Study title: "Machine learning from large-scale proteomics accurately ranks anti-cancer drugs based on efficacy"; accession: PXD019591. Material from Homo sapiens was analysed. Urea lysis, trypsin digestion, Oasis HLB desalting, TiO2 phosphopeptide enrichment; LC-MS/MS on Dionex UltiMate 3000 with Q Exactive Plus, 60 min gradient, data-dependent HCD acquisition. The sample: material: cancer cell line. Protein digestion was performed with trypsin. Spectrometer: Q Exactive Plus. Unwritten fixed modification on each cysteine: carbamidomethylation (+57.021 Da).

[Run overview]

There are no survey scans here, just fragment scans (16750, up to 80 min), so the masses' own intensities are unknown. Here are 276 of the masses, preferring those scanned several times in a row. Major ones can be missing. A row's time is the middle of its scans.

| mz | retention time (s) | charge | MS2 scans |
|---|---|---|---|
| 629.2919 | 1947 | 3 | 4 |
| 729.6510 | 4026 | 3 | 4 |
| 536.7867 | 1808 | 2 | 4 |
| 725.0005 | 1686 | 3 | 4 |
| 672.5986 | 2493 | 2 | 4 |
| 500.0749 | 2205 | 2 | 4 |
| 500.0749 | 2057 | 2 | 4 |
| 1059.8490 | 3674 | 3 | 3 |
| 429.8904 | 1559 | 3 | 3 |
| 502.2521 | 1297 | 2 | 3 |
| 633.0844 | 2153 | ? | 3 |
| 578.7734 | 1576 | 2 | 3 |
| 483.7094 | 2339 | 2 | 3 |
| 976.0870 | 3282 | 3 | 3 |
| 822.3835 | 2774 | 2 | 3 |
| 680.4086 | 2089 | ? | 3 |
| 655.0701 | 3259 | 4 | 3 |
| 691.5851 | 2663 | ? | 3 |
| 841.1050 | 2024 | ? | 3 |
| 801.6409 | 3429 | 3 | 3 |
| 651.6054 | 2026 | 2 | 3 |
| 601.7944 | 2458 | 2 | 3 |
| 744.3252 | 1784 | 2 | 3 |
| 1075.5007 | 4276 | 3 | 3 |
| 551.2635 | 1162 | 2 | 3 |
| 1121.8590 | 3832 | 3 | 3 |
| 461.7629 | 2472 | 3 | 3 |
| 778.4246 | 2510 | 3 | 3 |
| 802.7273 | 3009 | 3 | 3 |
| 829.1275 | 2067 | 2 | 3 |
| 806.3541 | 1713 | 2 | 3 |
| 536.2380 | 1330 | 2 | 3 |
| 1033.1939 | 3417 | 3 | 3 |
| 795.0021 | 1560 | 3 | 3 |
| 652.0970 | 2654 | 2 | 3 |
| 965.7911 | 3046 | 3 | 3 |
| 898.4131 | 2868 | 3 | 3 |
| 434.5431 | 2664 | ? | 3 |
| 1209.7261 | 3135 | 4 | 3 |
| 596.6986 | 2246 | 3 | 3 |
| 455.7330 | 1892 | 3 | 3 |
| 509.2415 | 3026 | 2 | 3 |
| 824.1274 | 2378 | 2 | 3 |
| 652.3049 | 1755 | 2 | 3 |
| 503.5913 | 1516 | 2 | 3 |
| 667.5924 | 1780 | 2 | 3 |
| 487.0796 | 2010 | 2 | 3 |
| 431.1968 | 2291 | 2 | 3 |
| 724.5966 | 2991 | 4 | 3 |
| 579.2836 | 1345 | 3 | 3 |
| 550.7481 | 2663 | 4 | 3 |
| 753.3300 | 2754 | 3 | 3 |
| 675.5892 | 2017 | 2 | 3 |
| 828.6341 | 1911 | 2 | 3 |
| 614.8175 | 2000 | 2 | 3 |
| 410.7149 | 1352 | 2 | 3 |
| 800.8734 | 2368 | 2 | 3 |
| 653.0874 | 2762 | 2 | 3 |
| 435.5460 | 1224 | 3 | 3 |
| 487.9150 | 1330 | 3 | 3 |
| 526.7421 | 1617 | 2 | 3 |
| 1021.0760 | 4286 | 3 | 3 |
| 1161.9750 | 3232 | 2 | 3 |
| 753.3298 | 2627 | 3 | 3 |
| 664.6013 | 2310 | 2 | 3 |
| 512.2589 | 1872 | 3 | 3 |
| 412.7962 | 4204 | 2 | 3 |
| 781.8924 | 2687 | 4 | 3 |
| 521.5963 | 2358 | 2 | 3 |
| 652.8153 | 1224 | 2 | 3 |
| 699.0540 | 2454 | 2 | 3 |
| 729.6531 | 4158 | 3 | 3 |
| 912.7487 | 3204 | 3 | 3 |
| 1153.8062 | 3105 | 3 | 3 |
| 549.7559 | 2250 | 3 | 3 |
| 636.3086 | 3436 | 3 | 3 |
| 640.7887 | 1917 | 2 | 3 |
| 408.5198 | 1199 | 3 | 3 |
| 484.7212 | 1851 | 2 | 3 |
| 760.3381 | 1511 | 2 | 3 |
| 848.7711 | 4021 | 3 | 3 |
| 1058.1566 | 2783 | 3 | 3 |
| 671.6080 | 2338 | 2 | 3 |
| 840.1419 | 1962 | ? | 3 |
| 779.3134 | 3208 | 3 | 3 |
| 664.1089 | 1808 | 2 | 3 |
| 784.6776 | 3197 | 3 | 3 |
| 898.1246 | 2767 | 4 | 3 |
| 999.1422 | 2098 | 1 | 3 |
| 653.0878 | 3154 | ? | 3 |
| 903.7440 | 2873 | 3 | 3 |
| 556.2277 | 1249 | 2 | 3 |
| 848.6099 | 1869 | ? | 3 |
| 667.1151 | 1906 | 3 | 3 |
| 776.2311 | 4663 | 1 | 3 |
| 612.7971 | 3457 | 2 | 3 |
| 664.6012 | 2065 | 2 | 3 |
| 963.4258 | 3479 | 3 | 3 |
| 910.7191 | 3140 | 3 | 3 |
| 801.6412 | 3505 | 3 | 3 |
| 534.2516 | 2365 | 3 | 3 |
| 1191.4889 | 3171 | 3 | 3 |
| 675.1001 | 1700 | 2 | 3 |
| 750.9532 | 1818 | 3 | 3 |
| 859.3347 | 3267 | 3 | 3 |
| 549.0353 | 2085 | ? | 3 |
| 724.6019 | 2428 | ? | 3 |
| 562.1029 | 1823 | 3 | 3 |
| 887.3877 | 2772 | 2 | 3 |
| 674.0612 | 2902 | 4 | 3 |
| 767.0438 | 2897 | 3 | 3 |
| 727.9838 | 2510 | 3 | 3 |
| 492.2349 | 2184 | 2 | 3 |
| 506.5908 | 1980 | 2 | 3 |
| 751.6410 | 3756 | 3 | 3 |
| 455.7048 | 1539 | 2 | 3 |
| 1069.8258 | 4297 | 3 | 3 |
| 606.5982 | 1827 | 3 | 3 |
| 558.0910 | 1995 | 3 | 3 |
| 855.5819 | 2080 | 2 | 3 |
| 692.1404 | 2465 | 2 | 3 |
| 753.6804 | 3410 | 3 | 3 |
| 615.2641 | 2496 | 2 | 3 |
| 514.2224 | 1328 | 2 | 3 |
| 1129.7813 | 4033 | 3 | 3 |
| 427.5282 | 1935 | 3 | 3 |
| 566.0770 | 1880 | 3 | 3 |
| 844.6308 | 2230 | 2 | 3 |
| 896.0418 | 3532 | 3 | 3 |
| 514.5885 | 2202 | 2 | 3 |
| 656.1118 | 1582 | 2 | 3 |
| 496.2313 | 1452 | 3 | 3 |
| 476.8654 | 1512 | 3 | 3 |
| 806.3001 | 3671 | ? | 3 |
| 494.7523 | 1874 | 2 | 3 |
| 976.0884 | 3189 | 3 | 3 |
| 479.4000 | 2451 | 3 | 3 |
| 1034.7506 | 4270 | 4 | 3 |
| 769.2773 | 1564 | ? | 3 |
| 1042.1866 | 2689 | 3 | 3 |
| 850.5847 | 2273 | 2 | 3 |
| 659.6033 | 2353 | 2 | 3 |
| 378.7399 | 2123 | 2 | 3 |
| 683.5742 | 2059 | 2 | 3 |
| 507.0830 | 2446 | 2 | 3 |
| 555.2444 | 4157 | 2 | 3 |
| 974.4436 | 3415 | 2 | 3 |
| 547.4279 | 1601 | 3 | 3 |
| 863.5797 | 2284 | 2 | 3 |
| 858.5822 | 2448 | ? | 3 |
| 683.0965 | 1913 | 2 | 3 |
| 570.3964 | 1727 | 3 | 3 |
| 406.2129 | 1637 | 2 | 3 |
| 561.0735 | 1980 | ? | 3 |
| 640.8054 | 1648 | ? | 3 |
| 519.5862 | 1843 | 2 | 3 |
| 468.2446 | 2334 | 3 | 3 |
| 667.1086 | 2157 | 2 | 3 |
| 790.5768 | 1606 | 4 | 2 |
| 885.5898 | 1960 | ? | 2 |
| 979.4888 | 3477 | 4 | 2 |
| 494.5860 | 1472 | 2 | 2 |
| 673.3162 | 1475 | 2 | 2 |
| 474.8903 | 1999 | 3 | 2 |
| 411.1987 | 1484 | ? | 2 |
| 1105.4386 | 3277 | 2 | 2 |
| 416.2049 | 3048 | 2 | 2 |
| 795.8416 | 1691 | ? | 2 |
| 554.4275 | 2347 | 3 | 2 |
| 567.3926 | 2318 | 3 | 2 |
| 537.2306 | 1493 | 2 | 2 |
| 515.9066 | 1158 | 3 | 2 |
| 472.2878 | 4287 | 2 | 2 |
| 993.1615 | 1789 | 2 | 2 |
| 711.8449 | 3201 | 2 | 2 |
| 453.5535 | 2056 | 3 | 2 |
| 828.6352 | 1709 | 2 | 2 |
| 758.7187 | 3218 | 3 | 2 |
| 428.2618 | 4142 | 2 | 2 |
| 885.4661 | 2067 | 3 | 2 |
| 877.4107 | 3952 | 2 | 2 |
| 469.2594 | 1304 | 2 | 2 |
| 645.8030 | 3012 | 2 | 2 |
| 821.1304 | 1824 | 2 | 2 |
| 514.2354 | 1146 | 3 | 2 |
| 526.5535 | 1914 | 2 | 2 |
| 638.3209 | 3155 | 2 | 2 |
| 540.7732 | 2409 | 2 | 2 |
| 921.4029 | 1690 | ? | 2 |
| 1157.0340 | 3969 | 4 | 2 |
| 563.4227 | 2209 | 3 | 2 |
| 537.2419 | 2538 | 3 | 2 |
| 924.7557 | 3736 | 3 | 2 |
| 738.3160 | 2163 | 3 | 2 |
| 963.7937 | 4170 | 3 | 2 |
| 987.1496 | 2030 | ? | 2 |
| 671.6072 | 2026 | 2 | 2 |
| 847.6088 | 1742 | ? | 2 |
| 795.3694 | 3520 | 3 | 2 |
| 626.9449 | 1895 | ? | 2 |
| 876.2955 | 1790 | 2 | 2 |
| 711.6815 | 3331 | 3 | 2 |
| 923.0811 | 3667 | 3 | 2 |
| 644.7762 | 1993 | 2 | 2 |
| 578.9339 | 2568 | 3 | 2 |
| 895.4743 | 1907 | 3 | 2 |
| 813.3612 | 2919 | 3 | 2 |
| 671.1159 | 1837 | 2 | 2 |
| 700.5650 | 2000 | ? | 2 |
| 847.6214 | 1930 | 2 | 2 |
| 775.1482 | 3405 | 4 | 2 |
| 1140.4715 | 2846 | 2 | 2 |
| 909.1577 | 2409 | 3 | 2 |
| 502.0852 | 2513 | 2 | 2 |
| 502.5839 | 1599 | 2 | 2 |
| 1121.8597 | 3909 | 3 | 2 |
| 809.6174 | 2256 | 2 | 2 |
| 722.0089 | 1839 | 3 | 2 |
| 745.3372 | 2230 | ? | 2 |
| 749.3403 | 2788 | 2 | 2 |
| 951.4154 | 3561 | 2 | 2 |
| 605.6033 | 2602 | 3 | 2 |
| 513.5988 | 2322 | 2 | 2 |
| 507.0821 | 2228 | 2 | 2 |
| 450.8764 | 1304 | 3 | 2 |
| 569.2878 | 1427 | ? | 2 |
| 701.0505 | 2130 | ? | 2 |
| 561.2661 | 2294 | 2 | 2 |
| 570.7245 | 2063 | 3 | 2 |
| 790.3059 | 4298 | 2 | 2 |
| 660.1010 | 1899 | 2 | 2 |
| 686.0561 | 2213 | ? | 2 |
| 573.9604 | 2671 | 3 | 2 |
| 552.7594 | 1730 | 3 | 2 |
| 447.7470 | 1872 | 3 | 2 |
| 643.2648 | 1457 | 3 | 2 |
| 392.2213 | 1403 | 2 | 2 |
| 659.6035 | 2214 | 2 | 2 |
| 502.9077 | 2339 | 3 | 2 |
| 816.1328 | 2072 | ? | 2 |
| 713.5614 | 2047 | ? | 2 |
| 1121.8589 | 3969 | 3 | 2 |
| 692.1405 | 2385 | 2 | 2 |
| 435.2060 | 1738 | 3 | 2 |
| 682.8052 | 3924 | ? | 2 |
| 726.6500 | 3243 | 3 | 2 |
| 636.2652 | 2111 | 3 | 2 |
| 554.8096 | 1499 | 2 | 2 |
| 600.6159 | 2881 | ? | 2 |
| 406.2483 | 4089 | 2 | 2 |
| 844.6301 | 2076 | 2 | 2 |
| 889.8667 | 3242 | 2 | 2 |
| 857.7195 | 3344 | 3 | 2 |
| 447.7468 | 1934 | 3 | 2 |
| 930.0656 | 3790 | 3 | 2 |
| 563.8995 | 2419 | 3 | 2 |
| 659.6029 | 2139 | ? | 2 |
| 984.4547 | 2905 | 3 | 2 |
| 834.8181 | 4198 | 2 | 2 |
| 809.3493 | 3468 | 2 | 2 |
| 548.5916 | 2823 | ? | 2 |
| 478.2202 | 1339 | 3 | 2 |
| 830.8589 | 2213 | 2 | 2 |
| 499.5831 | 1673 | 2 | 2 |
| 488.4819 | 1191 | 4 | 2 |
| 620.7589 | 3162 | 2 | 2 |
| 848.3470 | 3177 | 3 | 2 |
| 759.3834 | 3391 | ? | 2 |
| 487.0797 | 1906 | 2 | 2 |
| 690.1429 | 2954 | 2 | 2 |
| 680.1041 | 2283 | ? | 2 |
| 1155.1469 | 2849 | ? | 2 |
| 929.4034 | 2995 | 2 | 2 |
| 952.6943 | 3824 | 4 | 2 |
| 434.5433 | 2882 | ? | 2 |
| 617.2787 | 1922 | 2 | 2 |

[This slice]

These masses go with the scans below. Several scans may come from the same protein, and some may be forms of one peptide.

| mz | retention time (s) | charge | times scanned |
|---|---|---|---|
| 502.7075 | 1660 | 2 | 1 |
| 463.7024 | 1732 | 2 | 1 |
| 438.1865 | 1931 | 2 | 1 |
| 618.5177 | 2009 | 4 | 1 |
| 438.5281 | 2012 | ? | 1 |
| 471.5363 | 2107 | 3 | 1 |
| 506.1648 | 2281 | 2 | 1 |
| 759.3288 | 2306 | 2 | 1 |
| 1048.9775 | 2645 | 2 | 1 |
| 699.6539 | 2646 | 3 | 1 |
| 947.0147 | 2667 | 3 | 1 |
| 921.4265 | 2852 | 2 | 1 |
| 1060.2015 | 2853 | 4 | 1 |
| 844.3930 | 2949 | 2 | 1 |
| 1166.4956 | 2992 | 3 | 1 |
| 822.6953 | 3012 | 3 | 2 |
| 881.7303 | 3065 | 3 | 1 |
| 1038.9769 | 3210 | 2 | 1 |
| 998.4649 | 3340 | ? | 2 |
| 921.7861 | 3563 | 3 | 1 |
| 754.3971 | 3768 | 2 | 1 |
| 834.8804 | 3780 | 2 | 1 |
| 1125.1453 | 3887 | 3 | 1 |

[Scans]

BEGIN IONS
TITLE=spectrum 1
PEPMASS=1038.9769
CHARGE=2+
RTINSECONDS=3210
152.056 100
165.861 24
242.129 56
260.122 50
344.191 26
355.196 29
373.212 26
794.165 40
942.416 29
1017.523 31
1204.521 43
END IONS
Top candidate: TGTLQDGTVFDTNIQTS(+79.97)AK [35%] or TGTLQDGTVFDTNIQT(+79.97)SAK [20%] or TGTLQDGTVFDT(+79.97)NIQTSAK [5%]
The peaks do not settle the modification site.
Source protein: Peptidyl-prolyl cis-trans isomerase FKBP3 (FKBP3, Q00688), if the peptide is right
Assignments (best match):
260.122 b3+
355.196 b4-H2O+
373.212 b4+
942.416 y8+
1204.521 y10+

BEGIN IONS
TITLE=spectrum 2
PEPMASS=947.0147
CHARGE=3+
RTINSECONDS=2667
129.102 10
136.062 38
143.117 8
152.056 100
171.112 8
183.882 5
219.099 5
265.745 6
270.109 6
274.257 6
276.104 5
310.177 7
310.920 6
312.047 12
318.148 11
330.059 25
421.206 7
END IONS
Top candidate: GLM(+15.99)AGGRPEGQYS(+79.97)EDEDT(+79.97)DTDEYK [10%] or GLM(+15.99)AGGRPEGQYS(+79.97)EDEDTDT(+79.97)DEYK [10%] or GLM(+15.99)AGGRPEGQY(+79.97)S(+79.97)EDEDTDTDEYK [10%] or GLM(+15.99)AGGRPEGQY(+79.97)SEDEDT(+79.97)DTDEYK [5%]
The peaks do not settle the modification site.
Source protein: Chaperone Ric-8A (RIC8A, Q9NPQ8), if the peptide is right
Assignments (best match):
129.102 y1-H2O+
143.117 a2+
171.112 b2+
310.177 y2+
318.148 b3+
421.206 y3-H2O+

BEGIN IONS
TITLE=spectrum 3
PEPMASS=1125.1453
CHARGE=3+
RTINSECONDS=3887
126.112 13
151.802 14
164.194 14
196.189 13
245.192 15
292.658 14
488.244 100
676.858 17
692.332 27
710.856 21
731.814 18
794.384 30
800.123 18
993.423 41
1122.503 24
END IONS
Top candidate: S(+79.97)QLQALHIGLDSSS(+79.97)IGSGPGDAEADDGFPESR [10%] or S(+79.97)QLQALHIGLDS(+79.97)SSIGSGPGDAEADDGFPESR [10%] or S(+79.97)QLQALHIGLDSS(+79.97)SIGSGPGDAEADDGFPESR [10%] or S(+79.97)QLQALHIGLDSSSIGS(+79.97)GPGDAEADDGFPESR [5%]
The peaks do not settle the modification site.
Source protein: Rho-associated protein kinase 2 (ROCK2, O75116), if the peptide is right
Assignments (best match):
488.244 y4+
692.332 y6+
731.814 y14++
993.423 y9+

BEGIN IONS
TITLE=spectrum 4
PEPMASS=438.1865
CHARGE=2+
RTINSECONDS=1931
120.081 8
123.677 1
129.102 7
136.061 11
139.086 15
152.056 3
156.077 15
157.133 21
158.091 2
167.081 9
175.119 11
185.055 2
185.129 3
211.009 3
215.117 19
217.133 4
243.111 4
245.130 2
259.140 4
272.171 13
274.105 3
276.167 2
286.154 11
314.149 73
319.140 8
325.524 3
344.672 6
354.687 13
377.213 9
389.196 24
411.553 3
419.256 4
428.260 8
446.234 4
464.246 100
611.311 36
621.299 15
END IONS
Top candidate: S(+79.97)PFSTTR [99%]
Source protein: E3 ubiquitin-protein ligase Praja-1 (PJA1, Q8NG27)
Assignments:
120.081 immonium F
158.091 y1-NH3+
167.081 b2-H3PO4+
175.119 y1+
217.133 int. PF-CO
245.130 int. PF
259.140 y2-NH3+
276.167 y2+
314.149 b3-H3PO4+
354.687 y6++
377.213 y3+
389.196 precursor-H3PO4++
446.234 y4-H2O+
464.246 y4+
611.311 y5+

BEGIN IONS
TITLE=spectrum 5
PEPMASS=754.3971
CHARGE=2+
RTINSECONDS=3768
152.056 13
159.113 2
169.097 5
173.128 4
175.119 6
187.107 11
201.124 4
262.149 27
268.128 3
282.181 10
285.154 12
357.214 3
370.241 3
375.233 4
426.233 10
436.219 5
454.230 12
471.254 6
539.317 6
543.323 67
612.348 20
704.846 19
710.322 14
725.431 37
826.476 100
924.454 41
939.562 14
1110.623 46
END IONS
Top candidate: VSIGNITLS(+79.97)PAISR [99%]
Source protein: F-BAR domain only protein 2 (FCHO2, Q0JRZ9)
Assignments:
159.113 a2+
169.097 b2-H2O+
173.128 int. SI-CO
175.119 y1+
187.107 b2+
201.124 int. SI
262.149 y2+
282.181 b3-H2O+
285.154 int. IGN
357.214 b4+
375.233 y3+
454.230 b5-NH3+
471.254 b5+
543.323 y5+
612.348 y6-H3PO4+
710.322 y6+
725.431 y7-H3PO4+
826.476 y8-H3PO4+
924.454 y8+
939.562 y9-H3PO4+
1110.623 y11-H3PO4+

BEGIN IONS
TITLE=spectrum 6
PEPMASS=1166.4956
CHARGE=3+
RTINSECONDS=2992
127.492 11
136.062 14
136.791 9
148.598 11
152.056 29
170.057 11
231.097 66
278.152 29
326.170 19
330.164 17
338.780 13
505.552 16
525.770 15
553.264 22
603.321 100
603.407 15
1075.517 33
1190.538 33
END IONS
Top candidate: TEVPGS(+79.97)PAGTEGNCQEATGPSTVDTQNEPLDMK [40%] or TEVPGSPAGTEGNCQEATGPS(+79.97)TVDTQNEPLDMK [5%]
The peaks do not settle the modification site.
Source protein: Leucine-rich repeat flightless-interacting protein 1 (LRRFIP1, Q32MZ4), if the peptide is right
Assignments (best match):
231.097 b2+
278.152 y2+
326.170 int. EVP
330.164 b3+
553.264 b6-H3PO4+
603.321 y5+
1075.517 y9+
1190.538 y10+

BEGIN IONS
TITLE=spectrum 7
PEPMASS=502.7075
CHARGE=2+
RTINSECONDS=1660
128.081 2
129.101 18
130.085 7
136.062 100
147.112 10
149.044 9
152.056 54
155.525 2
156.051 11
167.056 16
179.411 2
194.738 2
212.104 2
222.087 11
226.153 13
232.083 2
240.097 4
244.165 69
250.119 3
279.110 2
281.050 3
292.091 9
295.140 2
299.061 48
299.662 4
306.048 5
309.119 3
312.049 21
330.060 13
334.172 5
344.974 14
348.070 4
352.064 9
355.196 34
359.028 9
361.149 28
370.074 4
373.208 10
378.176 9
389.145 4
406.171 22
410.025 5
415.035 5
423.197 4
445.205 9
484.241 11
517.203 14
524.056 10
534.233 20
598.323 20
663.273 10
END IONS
Top candidate: (-17.03)-QQS(+79.97)PQEPK [99%]
Source protein: LIM domain and actin-binding protein 1 (LIMA1, Q9UHB6)
Assignments:
129.101 y1-H2O+
130.085 y1-NH3+
147.112 y1+
212.104 a2+
222.087 b2-H2O+
226.153 y2-H2O+
240.097 b2+
244.165 y2+
299.662 y5++
309.119 b3-H3PO4+
334.172 y6-H3PO4++
355.196 y3-H2O+
373.208 y3+
406.171 b4-H3PO4+
484.241 y4-NH3+
534.233 b5-H3PO4+
598.323 y5+
663.273 b6-H3PO4+

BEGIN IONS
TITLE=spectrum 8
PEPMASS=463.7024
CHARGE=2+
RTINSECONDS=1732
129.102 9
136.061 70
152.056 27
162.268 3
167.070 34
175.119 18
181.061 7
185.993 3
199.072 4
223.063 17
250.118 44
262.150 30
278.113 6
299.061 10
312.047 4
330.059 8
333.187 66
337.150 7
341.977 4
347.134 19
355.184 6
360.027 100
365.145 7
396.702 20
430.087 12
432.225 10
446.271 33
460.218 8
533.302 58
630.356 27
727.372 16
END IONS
Top candidate: ES(+79.97)PSLASR [99%]
Source protein: Ataxin-2-like protein (ATXN2L, Q8WWM7)
Assignments:
175.119 y1+
199.072 b2-H3PO4+
262.150 y2+
333.187 y3+
446.271 y4+
533.302 y5+
630.356 y6+

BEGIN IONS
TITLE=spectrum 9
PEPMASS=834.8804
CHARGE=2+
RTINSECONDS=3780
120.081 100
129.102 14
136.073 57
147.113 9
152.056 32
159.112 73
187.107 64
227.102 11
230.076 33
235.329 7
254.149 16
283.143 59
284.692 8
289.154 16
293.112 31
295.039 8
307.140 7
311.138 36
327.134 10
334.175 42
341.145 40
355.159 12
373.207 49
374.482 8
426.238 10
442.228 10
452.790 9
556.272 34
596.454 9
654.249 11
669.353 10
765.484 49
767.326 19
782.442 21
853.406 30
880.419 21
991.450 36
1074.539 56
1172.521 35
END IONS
Top candidate: SVFYYEILNS(+79.97)PEK [99%]
Source protein: 14-3-3 protein zeta/delta (YWHAZ, P63104) (or a close relative)
Assignments:
120.081 immonium F
129.102 y1-H2O+
136.073 immonium Y
147.113 y1+
159.112 a2+
187.107 b2+
227.102 int. PE
283.143 int. FY-CO
293.112 int. YE
311.138 int. FY
327.134 int. YY
334.175 b3+
373.207 y3+
442.228 y4-H3PO4+
556.272 y5-H3PO4+
654.249 y5+
669.353 y6-H3PO4+
767.326 y6+
782.442 y7-H3PO4+
880.419 y7+
991.450 y8-H2O+
1074.539 y9-H3PO4+
1172.521 y9+

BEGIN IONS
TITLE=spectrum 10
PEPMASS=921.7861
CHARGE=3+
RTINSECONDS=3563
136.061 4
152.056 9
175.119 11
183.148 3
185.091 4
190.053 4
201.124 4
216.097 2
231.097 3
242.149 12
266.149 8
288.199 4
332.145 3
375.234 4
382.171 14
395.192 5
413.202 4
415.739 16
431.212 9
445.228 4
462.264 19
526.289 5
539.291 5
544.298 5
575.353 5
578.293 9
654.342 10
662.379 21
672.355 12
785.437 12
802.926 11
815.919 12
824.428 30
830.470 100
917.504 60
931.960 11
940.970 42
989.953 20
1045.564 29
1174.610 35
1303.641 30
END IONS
Top candidate: VTTEIQLPSQS(+79.97)PVEEQSPASLSSLR [85%] or VTTEIQLPS(+79.97)QSPVEEQSPASLSSLR [10%]
The peaks do not settle the modification site.
Source protein: LIM domain only protein 7 (LMO7, Q8WWI1)
Assignments (best match):
175.119 y1+
185.091 int. PS
201.124 b2+
216.097 int. SQ
231.097 int. TE
242.149 int. IQ
288.199 y2+
332.145 int. TTE
375.234 y3+
413.202 b4-H2O+
415.739 y8++
431.212 b4+
445.228 int. TTEI
462.264 y4+
526.289 b5-H2O+
544.298 b5+
575.353 y5+
654.342 b6-H2O+
662.379 y6+
672.355 b6+
785.437 b7+
830.470 y8+
917.504 y9+
940.970 y18-H3PO4++
989.953 y18++
1045.564 y10+
1174.610 y11+
1303.641 y12+

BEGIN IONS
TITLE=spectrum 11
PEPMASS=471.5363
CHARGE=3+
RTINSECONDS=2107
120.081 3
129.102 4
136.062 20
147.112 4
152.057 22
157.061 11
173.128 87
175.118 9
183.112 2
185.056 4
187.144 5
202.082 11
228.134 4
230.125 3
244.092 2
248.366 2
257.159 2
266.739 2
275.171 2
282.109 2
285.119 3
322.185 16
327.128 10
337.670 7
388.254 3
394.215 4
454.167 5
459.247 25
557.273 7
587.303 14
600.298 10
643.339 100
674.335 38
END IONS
Top candidate: SNT(+79.97)ENLSQHFR [99%]
Source protein: LIM domain and actin-binding protein 1 (LIMA1, Q9UHB6)
Assignments:
120.081 immonium F
175.118 y1+
185.056 b2-NH3+
202.082 b2+
230.125 y3++
285.119 b3-H3PO4+
322.185 y2+
337.670 y5++
394.215 y6++
459.247 y3+
557.273 y9-H3PO4++
587.303 y4+
674.335 y5+

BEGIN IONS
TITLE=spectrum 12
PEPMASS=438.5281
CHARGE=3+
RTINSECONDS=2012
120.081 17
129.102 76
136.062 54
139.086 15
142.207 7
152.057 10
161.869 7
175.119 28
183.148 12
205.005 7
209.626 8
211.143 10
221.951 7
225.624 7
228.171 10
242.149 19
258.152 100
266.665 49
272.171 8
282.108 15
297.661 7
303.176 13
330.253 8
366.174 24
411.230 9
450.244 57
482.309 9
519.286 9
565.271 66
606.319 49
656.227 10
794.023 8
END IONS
Top candidate: KVPCS(+79.97)PDFQR [99%]
Source protein: Very large A-kinase anchor protein (CRYBG3, Q68DQ2)
Assignments:
120.081 immonium F
175.119 y1+
211.143 b2-NH3+
225.624 y3++
228.171 b2+
303.176 y2+
366.174 y6-H3PO4++
450.244 y3+
565.271 y4+

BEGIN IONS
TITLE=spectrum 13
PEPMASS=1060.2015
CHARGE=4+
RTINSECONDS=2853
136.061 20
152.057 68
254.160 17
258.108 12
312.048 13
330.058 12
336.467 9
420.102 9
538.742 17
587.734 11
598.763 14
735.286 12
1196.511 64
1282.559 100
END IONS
Top candidate: RPAS(+79.97)QDFEYLQEEPGGGNEASNAIDSGAAPSAPDHESDNK [55%]
Source protein: Nik-related protein kinase (NRK, Q7Z2Y5), if the peptide is right
Assignments:
254.160 b2+
538.742 b9-H3PO4++
587.734 b9++
598.763 y11++
735.286 b6+
1196.511 y11+

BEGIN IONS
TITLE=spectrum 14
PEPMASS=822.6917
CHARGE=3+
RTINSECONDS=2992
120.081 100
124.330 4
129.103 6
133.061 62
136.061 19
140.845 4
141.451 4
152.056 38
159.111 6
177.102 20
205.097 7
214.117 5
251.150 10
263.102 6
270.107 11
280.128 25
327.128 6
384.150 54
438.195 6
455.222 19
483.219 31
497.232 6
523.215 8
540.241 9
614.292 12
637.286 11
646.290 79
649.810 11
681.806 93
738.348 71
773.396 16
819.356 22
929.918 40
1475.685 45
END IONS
Top candidate: no peptide assigned

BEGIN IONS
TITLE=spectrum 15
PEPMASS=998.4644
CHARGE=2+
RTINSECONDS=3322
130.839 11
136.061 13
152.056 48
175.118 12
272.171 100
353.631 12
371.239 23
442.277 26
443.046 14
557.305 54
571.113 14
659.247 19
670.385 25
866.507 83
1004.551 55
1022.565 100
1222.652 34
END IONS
Top candidate: AGMSSNQSISS(+79.97)PVLDAVPR [80%] or AGMSSNQSIS(+79.97)SPVLDAVPR [10%]
The peaks do not settle the modification site.
Source protein: Serine/arginine repetitive matrix protein 2 (SRRM2, Q9UQ35)
Assignments (best match):
175.118 y1+
272.171 y2+
371.239 y3+
442.277 y4+
557.305 y5+
659.247 b7-NH3+
670.385 y6+
866.507 y8+
1022.565 y10-H3PO4+

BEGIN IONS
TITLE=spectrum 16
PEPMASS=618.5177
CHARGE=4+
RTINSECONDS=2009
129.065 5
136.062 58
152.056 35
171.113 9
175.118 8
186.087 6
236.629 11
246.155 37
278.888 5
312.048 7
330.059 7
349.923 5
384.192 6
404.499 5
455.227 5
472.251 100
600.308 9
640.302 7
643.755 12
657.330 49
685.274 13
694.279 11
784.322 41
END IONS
Top candidate: SS(+79.97)PVNNHHS(+79.97)PGQTPTLGQPEAR [15%] or SS(+79.97)PVNNHHSPGQT(+79.97)PTLGQPEAR [15%] or SSPVNNHHS(+79.97)PGQT(+79.97)PTLGQPEAR [10%]
The peaks do not settle the modification site.
Source protein: Centrosomal protein of 170 kDa (CEP170, Q5SW79) (or a close relative), if the peptide is right
Assignments (best match):
171.113 int. LG
175.118 y1+
186.087 int. GQ
236.629 y4++
246.155 y2+
455.227 y4-NH3+
472.251 y4+
600.308 y5+
640.302 y6-NH3+
657.330 y6+

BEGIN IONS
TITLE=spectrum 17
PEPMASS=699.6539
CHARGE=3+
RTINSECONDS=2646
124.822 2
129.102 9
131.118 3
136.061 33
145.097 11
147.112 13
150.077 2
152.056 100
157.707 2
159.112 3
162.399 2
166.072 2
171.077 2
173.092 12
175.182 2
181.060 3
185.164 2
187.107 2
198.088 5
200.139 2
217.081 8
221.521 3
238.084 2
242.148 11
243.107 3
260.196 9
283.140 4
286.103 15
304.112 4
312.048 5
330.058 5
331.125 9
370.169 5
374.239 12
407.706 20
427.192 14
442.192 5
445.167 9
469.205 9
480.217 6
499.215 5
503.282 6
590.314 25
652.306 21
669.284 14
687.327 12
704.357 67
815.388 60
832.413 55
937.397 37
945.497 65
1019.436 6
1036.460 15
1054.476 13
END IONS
Top candidate: TAS(+79.97)QGPQTDSVIQNSENIK [80%] or TASQGPQT(+79.97)DSVIQNSENIK [5%] or TASQGPQTDS(+79.97)VIQNSENIK [5%]
The peaks do not settle the modification site.
Source protein: Rho guanine nucleotide exchange factor 12 (ARHGEF12, Q9NZN5)
Assignments (best match):
129.102 y1-H2O+
145.097 a2+
147.112 y1+
159.112 int. SV-CO
173.092 b2+
187.107 int. SV
217.081 int. TD
242.148 int. IQ
243.107 int. QN
260.196 y2+
283.140 int. QGP
286.103 int. TDS-H2O
304.112 int. TDS
331.125 int. NSE
370.169 b4-H3PO4+
374.239 y3+
407.706 y7-H2O++
427.192 b5-H3PO4+
442.192 int. PQTD
445.167 int. NSEN
503.282 y4+
590.314 y5+
652.306 b7-H3PO4+
687.327 y6-NH3+
704.357 y6+
815.388 y7-NH3+
832.413 y7+
945.497 y8+
1054.476 b11-H3PO4+

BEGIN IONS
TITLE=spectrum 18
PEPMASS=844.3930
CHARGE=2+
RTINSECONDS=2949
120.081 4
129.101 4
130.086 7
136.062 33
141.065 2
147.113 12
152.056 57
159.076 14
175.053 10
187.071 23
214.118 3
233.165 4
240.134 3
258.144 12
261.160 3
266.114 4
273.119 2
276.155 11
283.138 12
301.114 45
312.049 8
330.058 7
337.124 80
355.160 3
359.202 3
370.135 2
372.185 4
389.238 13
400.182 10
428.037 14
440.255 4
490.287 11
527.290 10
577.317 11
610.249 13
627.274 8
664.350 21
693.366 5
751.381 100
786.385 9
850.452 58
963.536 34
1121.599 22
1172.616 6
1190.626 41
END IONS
Top candidate: DANVS(+79.97)GTLVSSSTLEK [99%]
Source protein: PRKC apoptosis WT1 regulator protein (PAWR, Q96IZ0)
Assignments:
129.101 y1-H2O+
130.086 y1-NH3+
147.113 y1+
159.076 a2+
187.071 b2+
214.118 int. NV
258.144 y2-H2O+
273.119 a3+
276.155 y2+
301.114 b3+
372.185 a4+
389.238 y3+
400.182 b4+
490.287 y4+
577.317 y5+
627.274 b7-H3PO4+
664.350 y6+
751.381 y7+
850.452 y8+
963.536 y9+
1121.599 y11+
1190.626 y12-H3PO4+

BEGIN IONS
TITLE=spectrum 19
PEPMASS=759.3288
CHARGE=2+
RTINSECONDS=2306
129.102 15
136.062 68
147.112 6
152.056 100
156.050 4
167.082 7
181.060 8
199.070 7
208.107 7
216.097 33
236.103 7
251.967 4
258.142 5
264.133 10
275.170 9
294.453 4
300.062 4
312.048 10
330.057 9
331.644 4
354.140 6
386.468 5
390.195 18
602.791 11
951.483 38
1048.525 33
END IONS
Top candidate: SQSS(+79.97)PPYSTIDQK [75%] or SQS(+79.97)SPPYSTIDQK [20%]
The peaks do not settle the modification site.
Source protein: Nik-related protein kinase (NRK, Q7Z2Y5)
Assignments (best match):
129.102 y1-H2O+
147.112 y1+
199.070 b2-NH3+
216.097 b2+
258.142 y2-NH3+
275.170 y2+
390.195 y3+
602.791 y11-H3PO4++
1048.525 y9+

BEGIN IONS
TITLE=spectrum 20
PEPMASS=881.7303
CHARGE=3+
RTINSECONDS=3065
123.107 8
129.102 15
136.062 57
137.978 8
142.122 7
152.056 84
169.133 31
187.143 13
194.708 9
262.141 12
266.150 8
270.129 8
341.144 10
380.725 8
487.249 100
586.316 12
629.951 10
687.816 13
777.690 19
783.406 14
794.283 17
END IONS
Top candidate: LT(+79.97)PVSLSNS(+79.97)PIKGADCQEVPQDK [30%] or LTPVS(+79.97)LSNS(+79.97)PIKGADCQEVPQDK [10%] or LTPVSLS(+79.97)NS(+79.97)PIKGADCQEVPQDK [10%] or LT(+79.97)PVSLS(+79.97)NSPIKGADCQEVPQDK [5%]
The peaks do not settle the modification site.
Source protein: Transcriptional regulator ATRX (ATRX, P46100), if the peptide is right
Assignments (best match):
129.102 y1-H2O+
262.141 y2+
341.144 int. PQD
487.249 y4+
586.316 y5+
687.816 y12++

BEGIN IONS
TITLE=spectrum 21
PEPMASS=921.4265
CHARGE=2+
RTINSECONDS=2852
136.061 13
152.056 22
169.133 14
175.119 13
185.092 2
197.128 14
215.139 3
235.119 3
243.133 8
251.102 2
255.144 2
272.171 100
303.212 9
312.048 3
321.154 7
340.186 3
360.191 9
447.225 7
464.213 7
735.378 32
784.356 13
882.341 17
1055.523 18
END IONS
Top candidate: LEPVYSPPGS(+79.97)PPPGDPR [85%]
Source protein: Ribosomal protein S6 kinase alpha-4 (RPS6KA4, O75676)
Assignments:
169.133 int. PV-CO
175.119 y1+
185.092 int. SP
197.128 int. PV
215.139 a2+
243.133 b2+
251.102 int. YS
255.144 y2-NH3+
272.171 y2+
340.186 b3+
360.191 int. PVY
447.225 int. PVYS
464.213 int. PPPGD
735.378 y7+
1055.523 y11-H3PO4+

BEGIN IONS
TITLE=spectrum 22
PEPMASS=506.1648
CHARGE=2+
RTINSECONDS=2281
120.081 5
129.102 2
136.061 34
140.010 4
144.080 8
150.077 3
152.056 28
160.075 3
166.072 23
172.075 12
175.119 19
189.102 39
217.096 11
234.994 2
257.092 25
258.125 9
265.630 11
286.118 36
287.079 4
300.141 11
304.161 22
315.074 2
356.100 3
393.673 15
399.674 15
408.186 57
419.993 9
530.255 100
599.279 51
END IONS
Top candidate: S(+79.97)FS(+79.97)PEER [98%]
Source protein: Tight junction protein 2 (TJP2, Q9UDY2)
Assignments:
120.081 immonium F
140.010 a1+
175.119 y1+
217.096 b2-H3PO4+
265.630 y4++
287.079 a2+
300.141 y5-H3PO4++
304.161 y2+
315.074 b2+
530.255 y4+
599.279 y5-H3PO4+

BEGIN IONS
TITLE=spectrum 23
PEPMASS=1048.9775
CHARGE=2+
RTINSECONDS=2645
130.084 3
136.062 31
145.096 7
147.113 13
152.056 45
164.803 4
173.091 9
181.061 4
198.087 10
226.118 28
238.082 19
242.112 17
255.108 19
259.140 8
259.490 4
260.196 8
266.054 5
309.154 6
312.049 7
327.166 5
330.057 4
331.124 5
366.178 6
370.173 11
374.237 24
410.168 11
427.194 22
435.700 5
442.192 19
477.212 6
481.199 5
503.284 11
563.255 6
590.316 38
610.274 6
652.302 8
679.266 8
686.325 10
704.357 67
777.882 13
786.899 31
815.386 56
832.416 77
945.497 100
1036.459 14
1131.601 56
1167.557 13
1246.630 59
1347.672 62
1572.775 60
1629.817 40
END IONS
Top candidate: TAS(+79.97)QGPQTDSVIQNSENIK [80%] or T(+79.97)ASQGPQTDSVIQNSENIK [15%]
The peaks do not settle the modification site.
Source protein: Rho guanine nucleotide exchange factor 12 (ARHGEF12, Q9NZN5)
Assignments (best match):
130.084 y1-NH3+
145.096 a2+
147.113 y1+
173.091 b2+
226.118 int. PQ
242.112 b3-H3PO4+
260.196 y2+
309.154 int. PQT-H2O
327.166 int. PQT
331.124 int. NSE
370.173 b4-H3PO4+
374.237 y3+
427.194 b5-H3PO4+
442.192 int. PQTD
503.284 y4+
590.316 y5+
652.302 b7-H3PO4+
704.357 y6+
777.882 y14-H2O++
786.899 y14++
815.386 y7-NH3+
832.416 y7+
945.497 y8+
1131.601 y10+
1167.557 b12-H3PO4+
1246.630 y11+
1347.672 y12+
1572.775 y14+
1629.817 y15+

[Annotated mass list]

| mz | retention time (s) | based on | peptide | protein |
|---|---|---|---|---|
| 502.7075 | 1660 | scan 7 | (-17.03)-QQS(+79.97)PQEPK | LIMA1 |
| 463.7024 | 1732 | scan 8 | ES(+79.97)PSLASR | ATXN2L |
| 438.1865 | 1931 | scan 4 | S(+79.97)PFSTTR | PJA1 |
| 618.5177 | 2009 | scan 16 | SS(+79.97)PVNNHHS(+79.97)PGQTPTLGQPEAR (only a guess) | CEP170 (or a close relative), if the peptide is right |
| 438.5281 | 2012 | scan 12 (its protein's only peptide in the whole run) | KVPCS(+79.97)PDFQR | CRYBG3 (rests on one peptide) |
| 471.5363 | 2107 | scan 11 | SNT(+79.97)ENLSQHFR | LIMA1 |
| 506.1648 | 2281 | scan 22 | S(+79.97)FS(+79.97)PEER | TJP2 |
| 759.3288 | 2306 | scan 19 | SQSS(+79.97)PPYSTIDQK (site uncertain) | NRK |
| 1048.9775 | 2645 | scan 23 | TAS(+79.97)QGPQTDSVIQNSENIK (site uncertain) | ARHGEF12 |
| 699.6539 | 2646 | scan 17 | TAS(+79.97)QGPQTDSVIQNSENIK (site uncertain) | ARHGEF12 |
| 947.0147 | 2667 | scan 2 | GLM(+15.99)AGGRPEGQYS(+79.97)EDEDT(+79.97)DTDEYK (only a guess) | RIC8A, if the peptide is right |
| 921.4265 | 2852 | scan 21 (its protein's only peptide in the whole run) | LEPVYSPPGS(+79.97)PPPGDPR | RPS6KA4 (rests on one peptide) |
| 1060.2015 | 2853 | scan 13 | RPAS(+79.97)QDFEYLQEEPGGGNEASNAIDSGAAPSAPDHESDNK (uncertain) | NRK, if the peptide is right |
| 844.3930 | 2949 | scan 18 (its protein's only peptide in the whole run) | DANVS(+79.97)GTLVSSSTLEK | PAWR (rests on one peptide) |
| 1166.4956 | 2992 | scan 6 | TEVPGS(+79.97)PAGTEGNCQEATGPSTVDTQNEPLDMK (only a guess) | LRRFIP1, if the peptide is right |
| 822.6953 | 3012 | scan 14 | not assigned | - |
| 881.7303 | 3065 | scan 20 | LT(+79.97)PVSLSNS(+79.97)PIKGADCQEVPQDK (only a guess) | ATRX, if the peptide is right |
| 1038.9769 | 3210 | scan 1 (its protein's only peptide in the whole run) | TGTLQDGTVFDTNIQTS(+79.97)AK (only a guess) | FKBP3, if the peptide is right (rests on one peptide) |
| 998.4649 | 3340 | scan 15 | AGMSSNQSISS(+79.97)PVLDAVPR (site uncertain) | SRRM2 |
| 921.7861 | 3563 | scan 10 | VTTEIQLPSQS(+79.97)PVEEQSPASLSSLR (site uncertain) | LMO7 |
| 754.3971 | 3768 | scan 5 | VSIGNITLS(+79.97)PAISR | FCHO2 |
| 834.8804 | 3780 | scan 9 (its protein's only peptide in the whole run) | SVFYYEILNS(+79.97)PEK | YWHAZ (or a close relative) (rests on one peptide) |
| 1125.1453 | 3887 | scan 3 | S(+79.97)QLQALHIGLDSSS(+79.97)IGSGPGDAEADDGFPESR (only a guess) | ROCK2, if the peptide is right |

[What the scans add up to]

- Scans 7 and 11: 2 peptides of LIM domain and actin-binding protein 1 (LIMA1, Q9UHB6). These scans cover residues 55-65 and 696-703 of its 759 residues.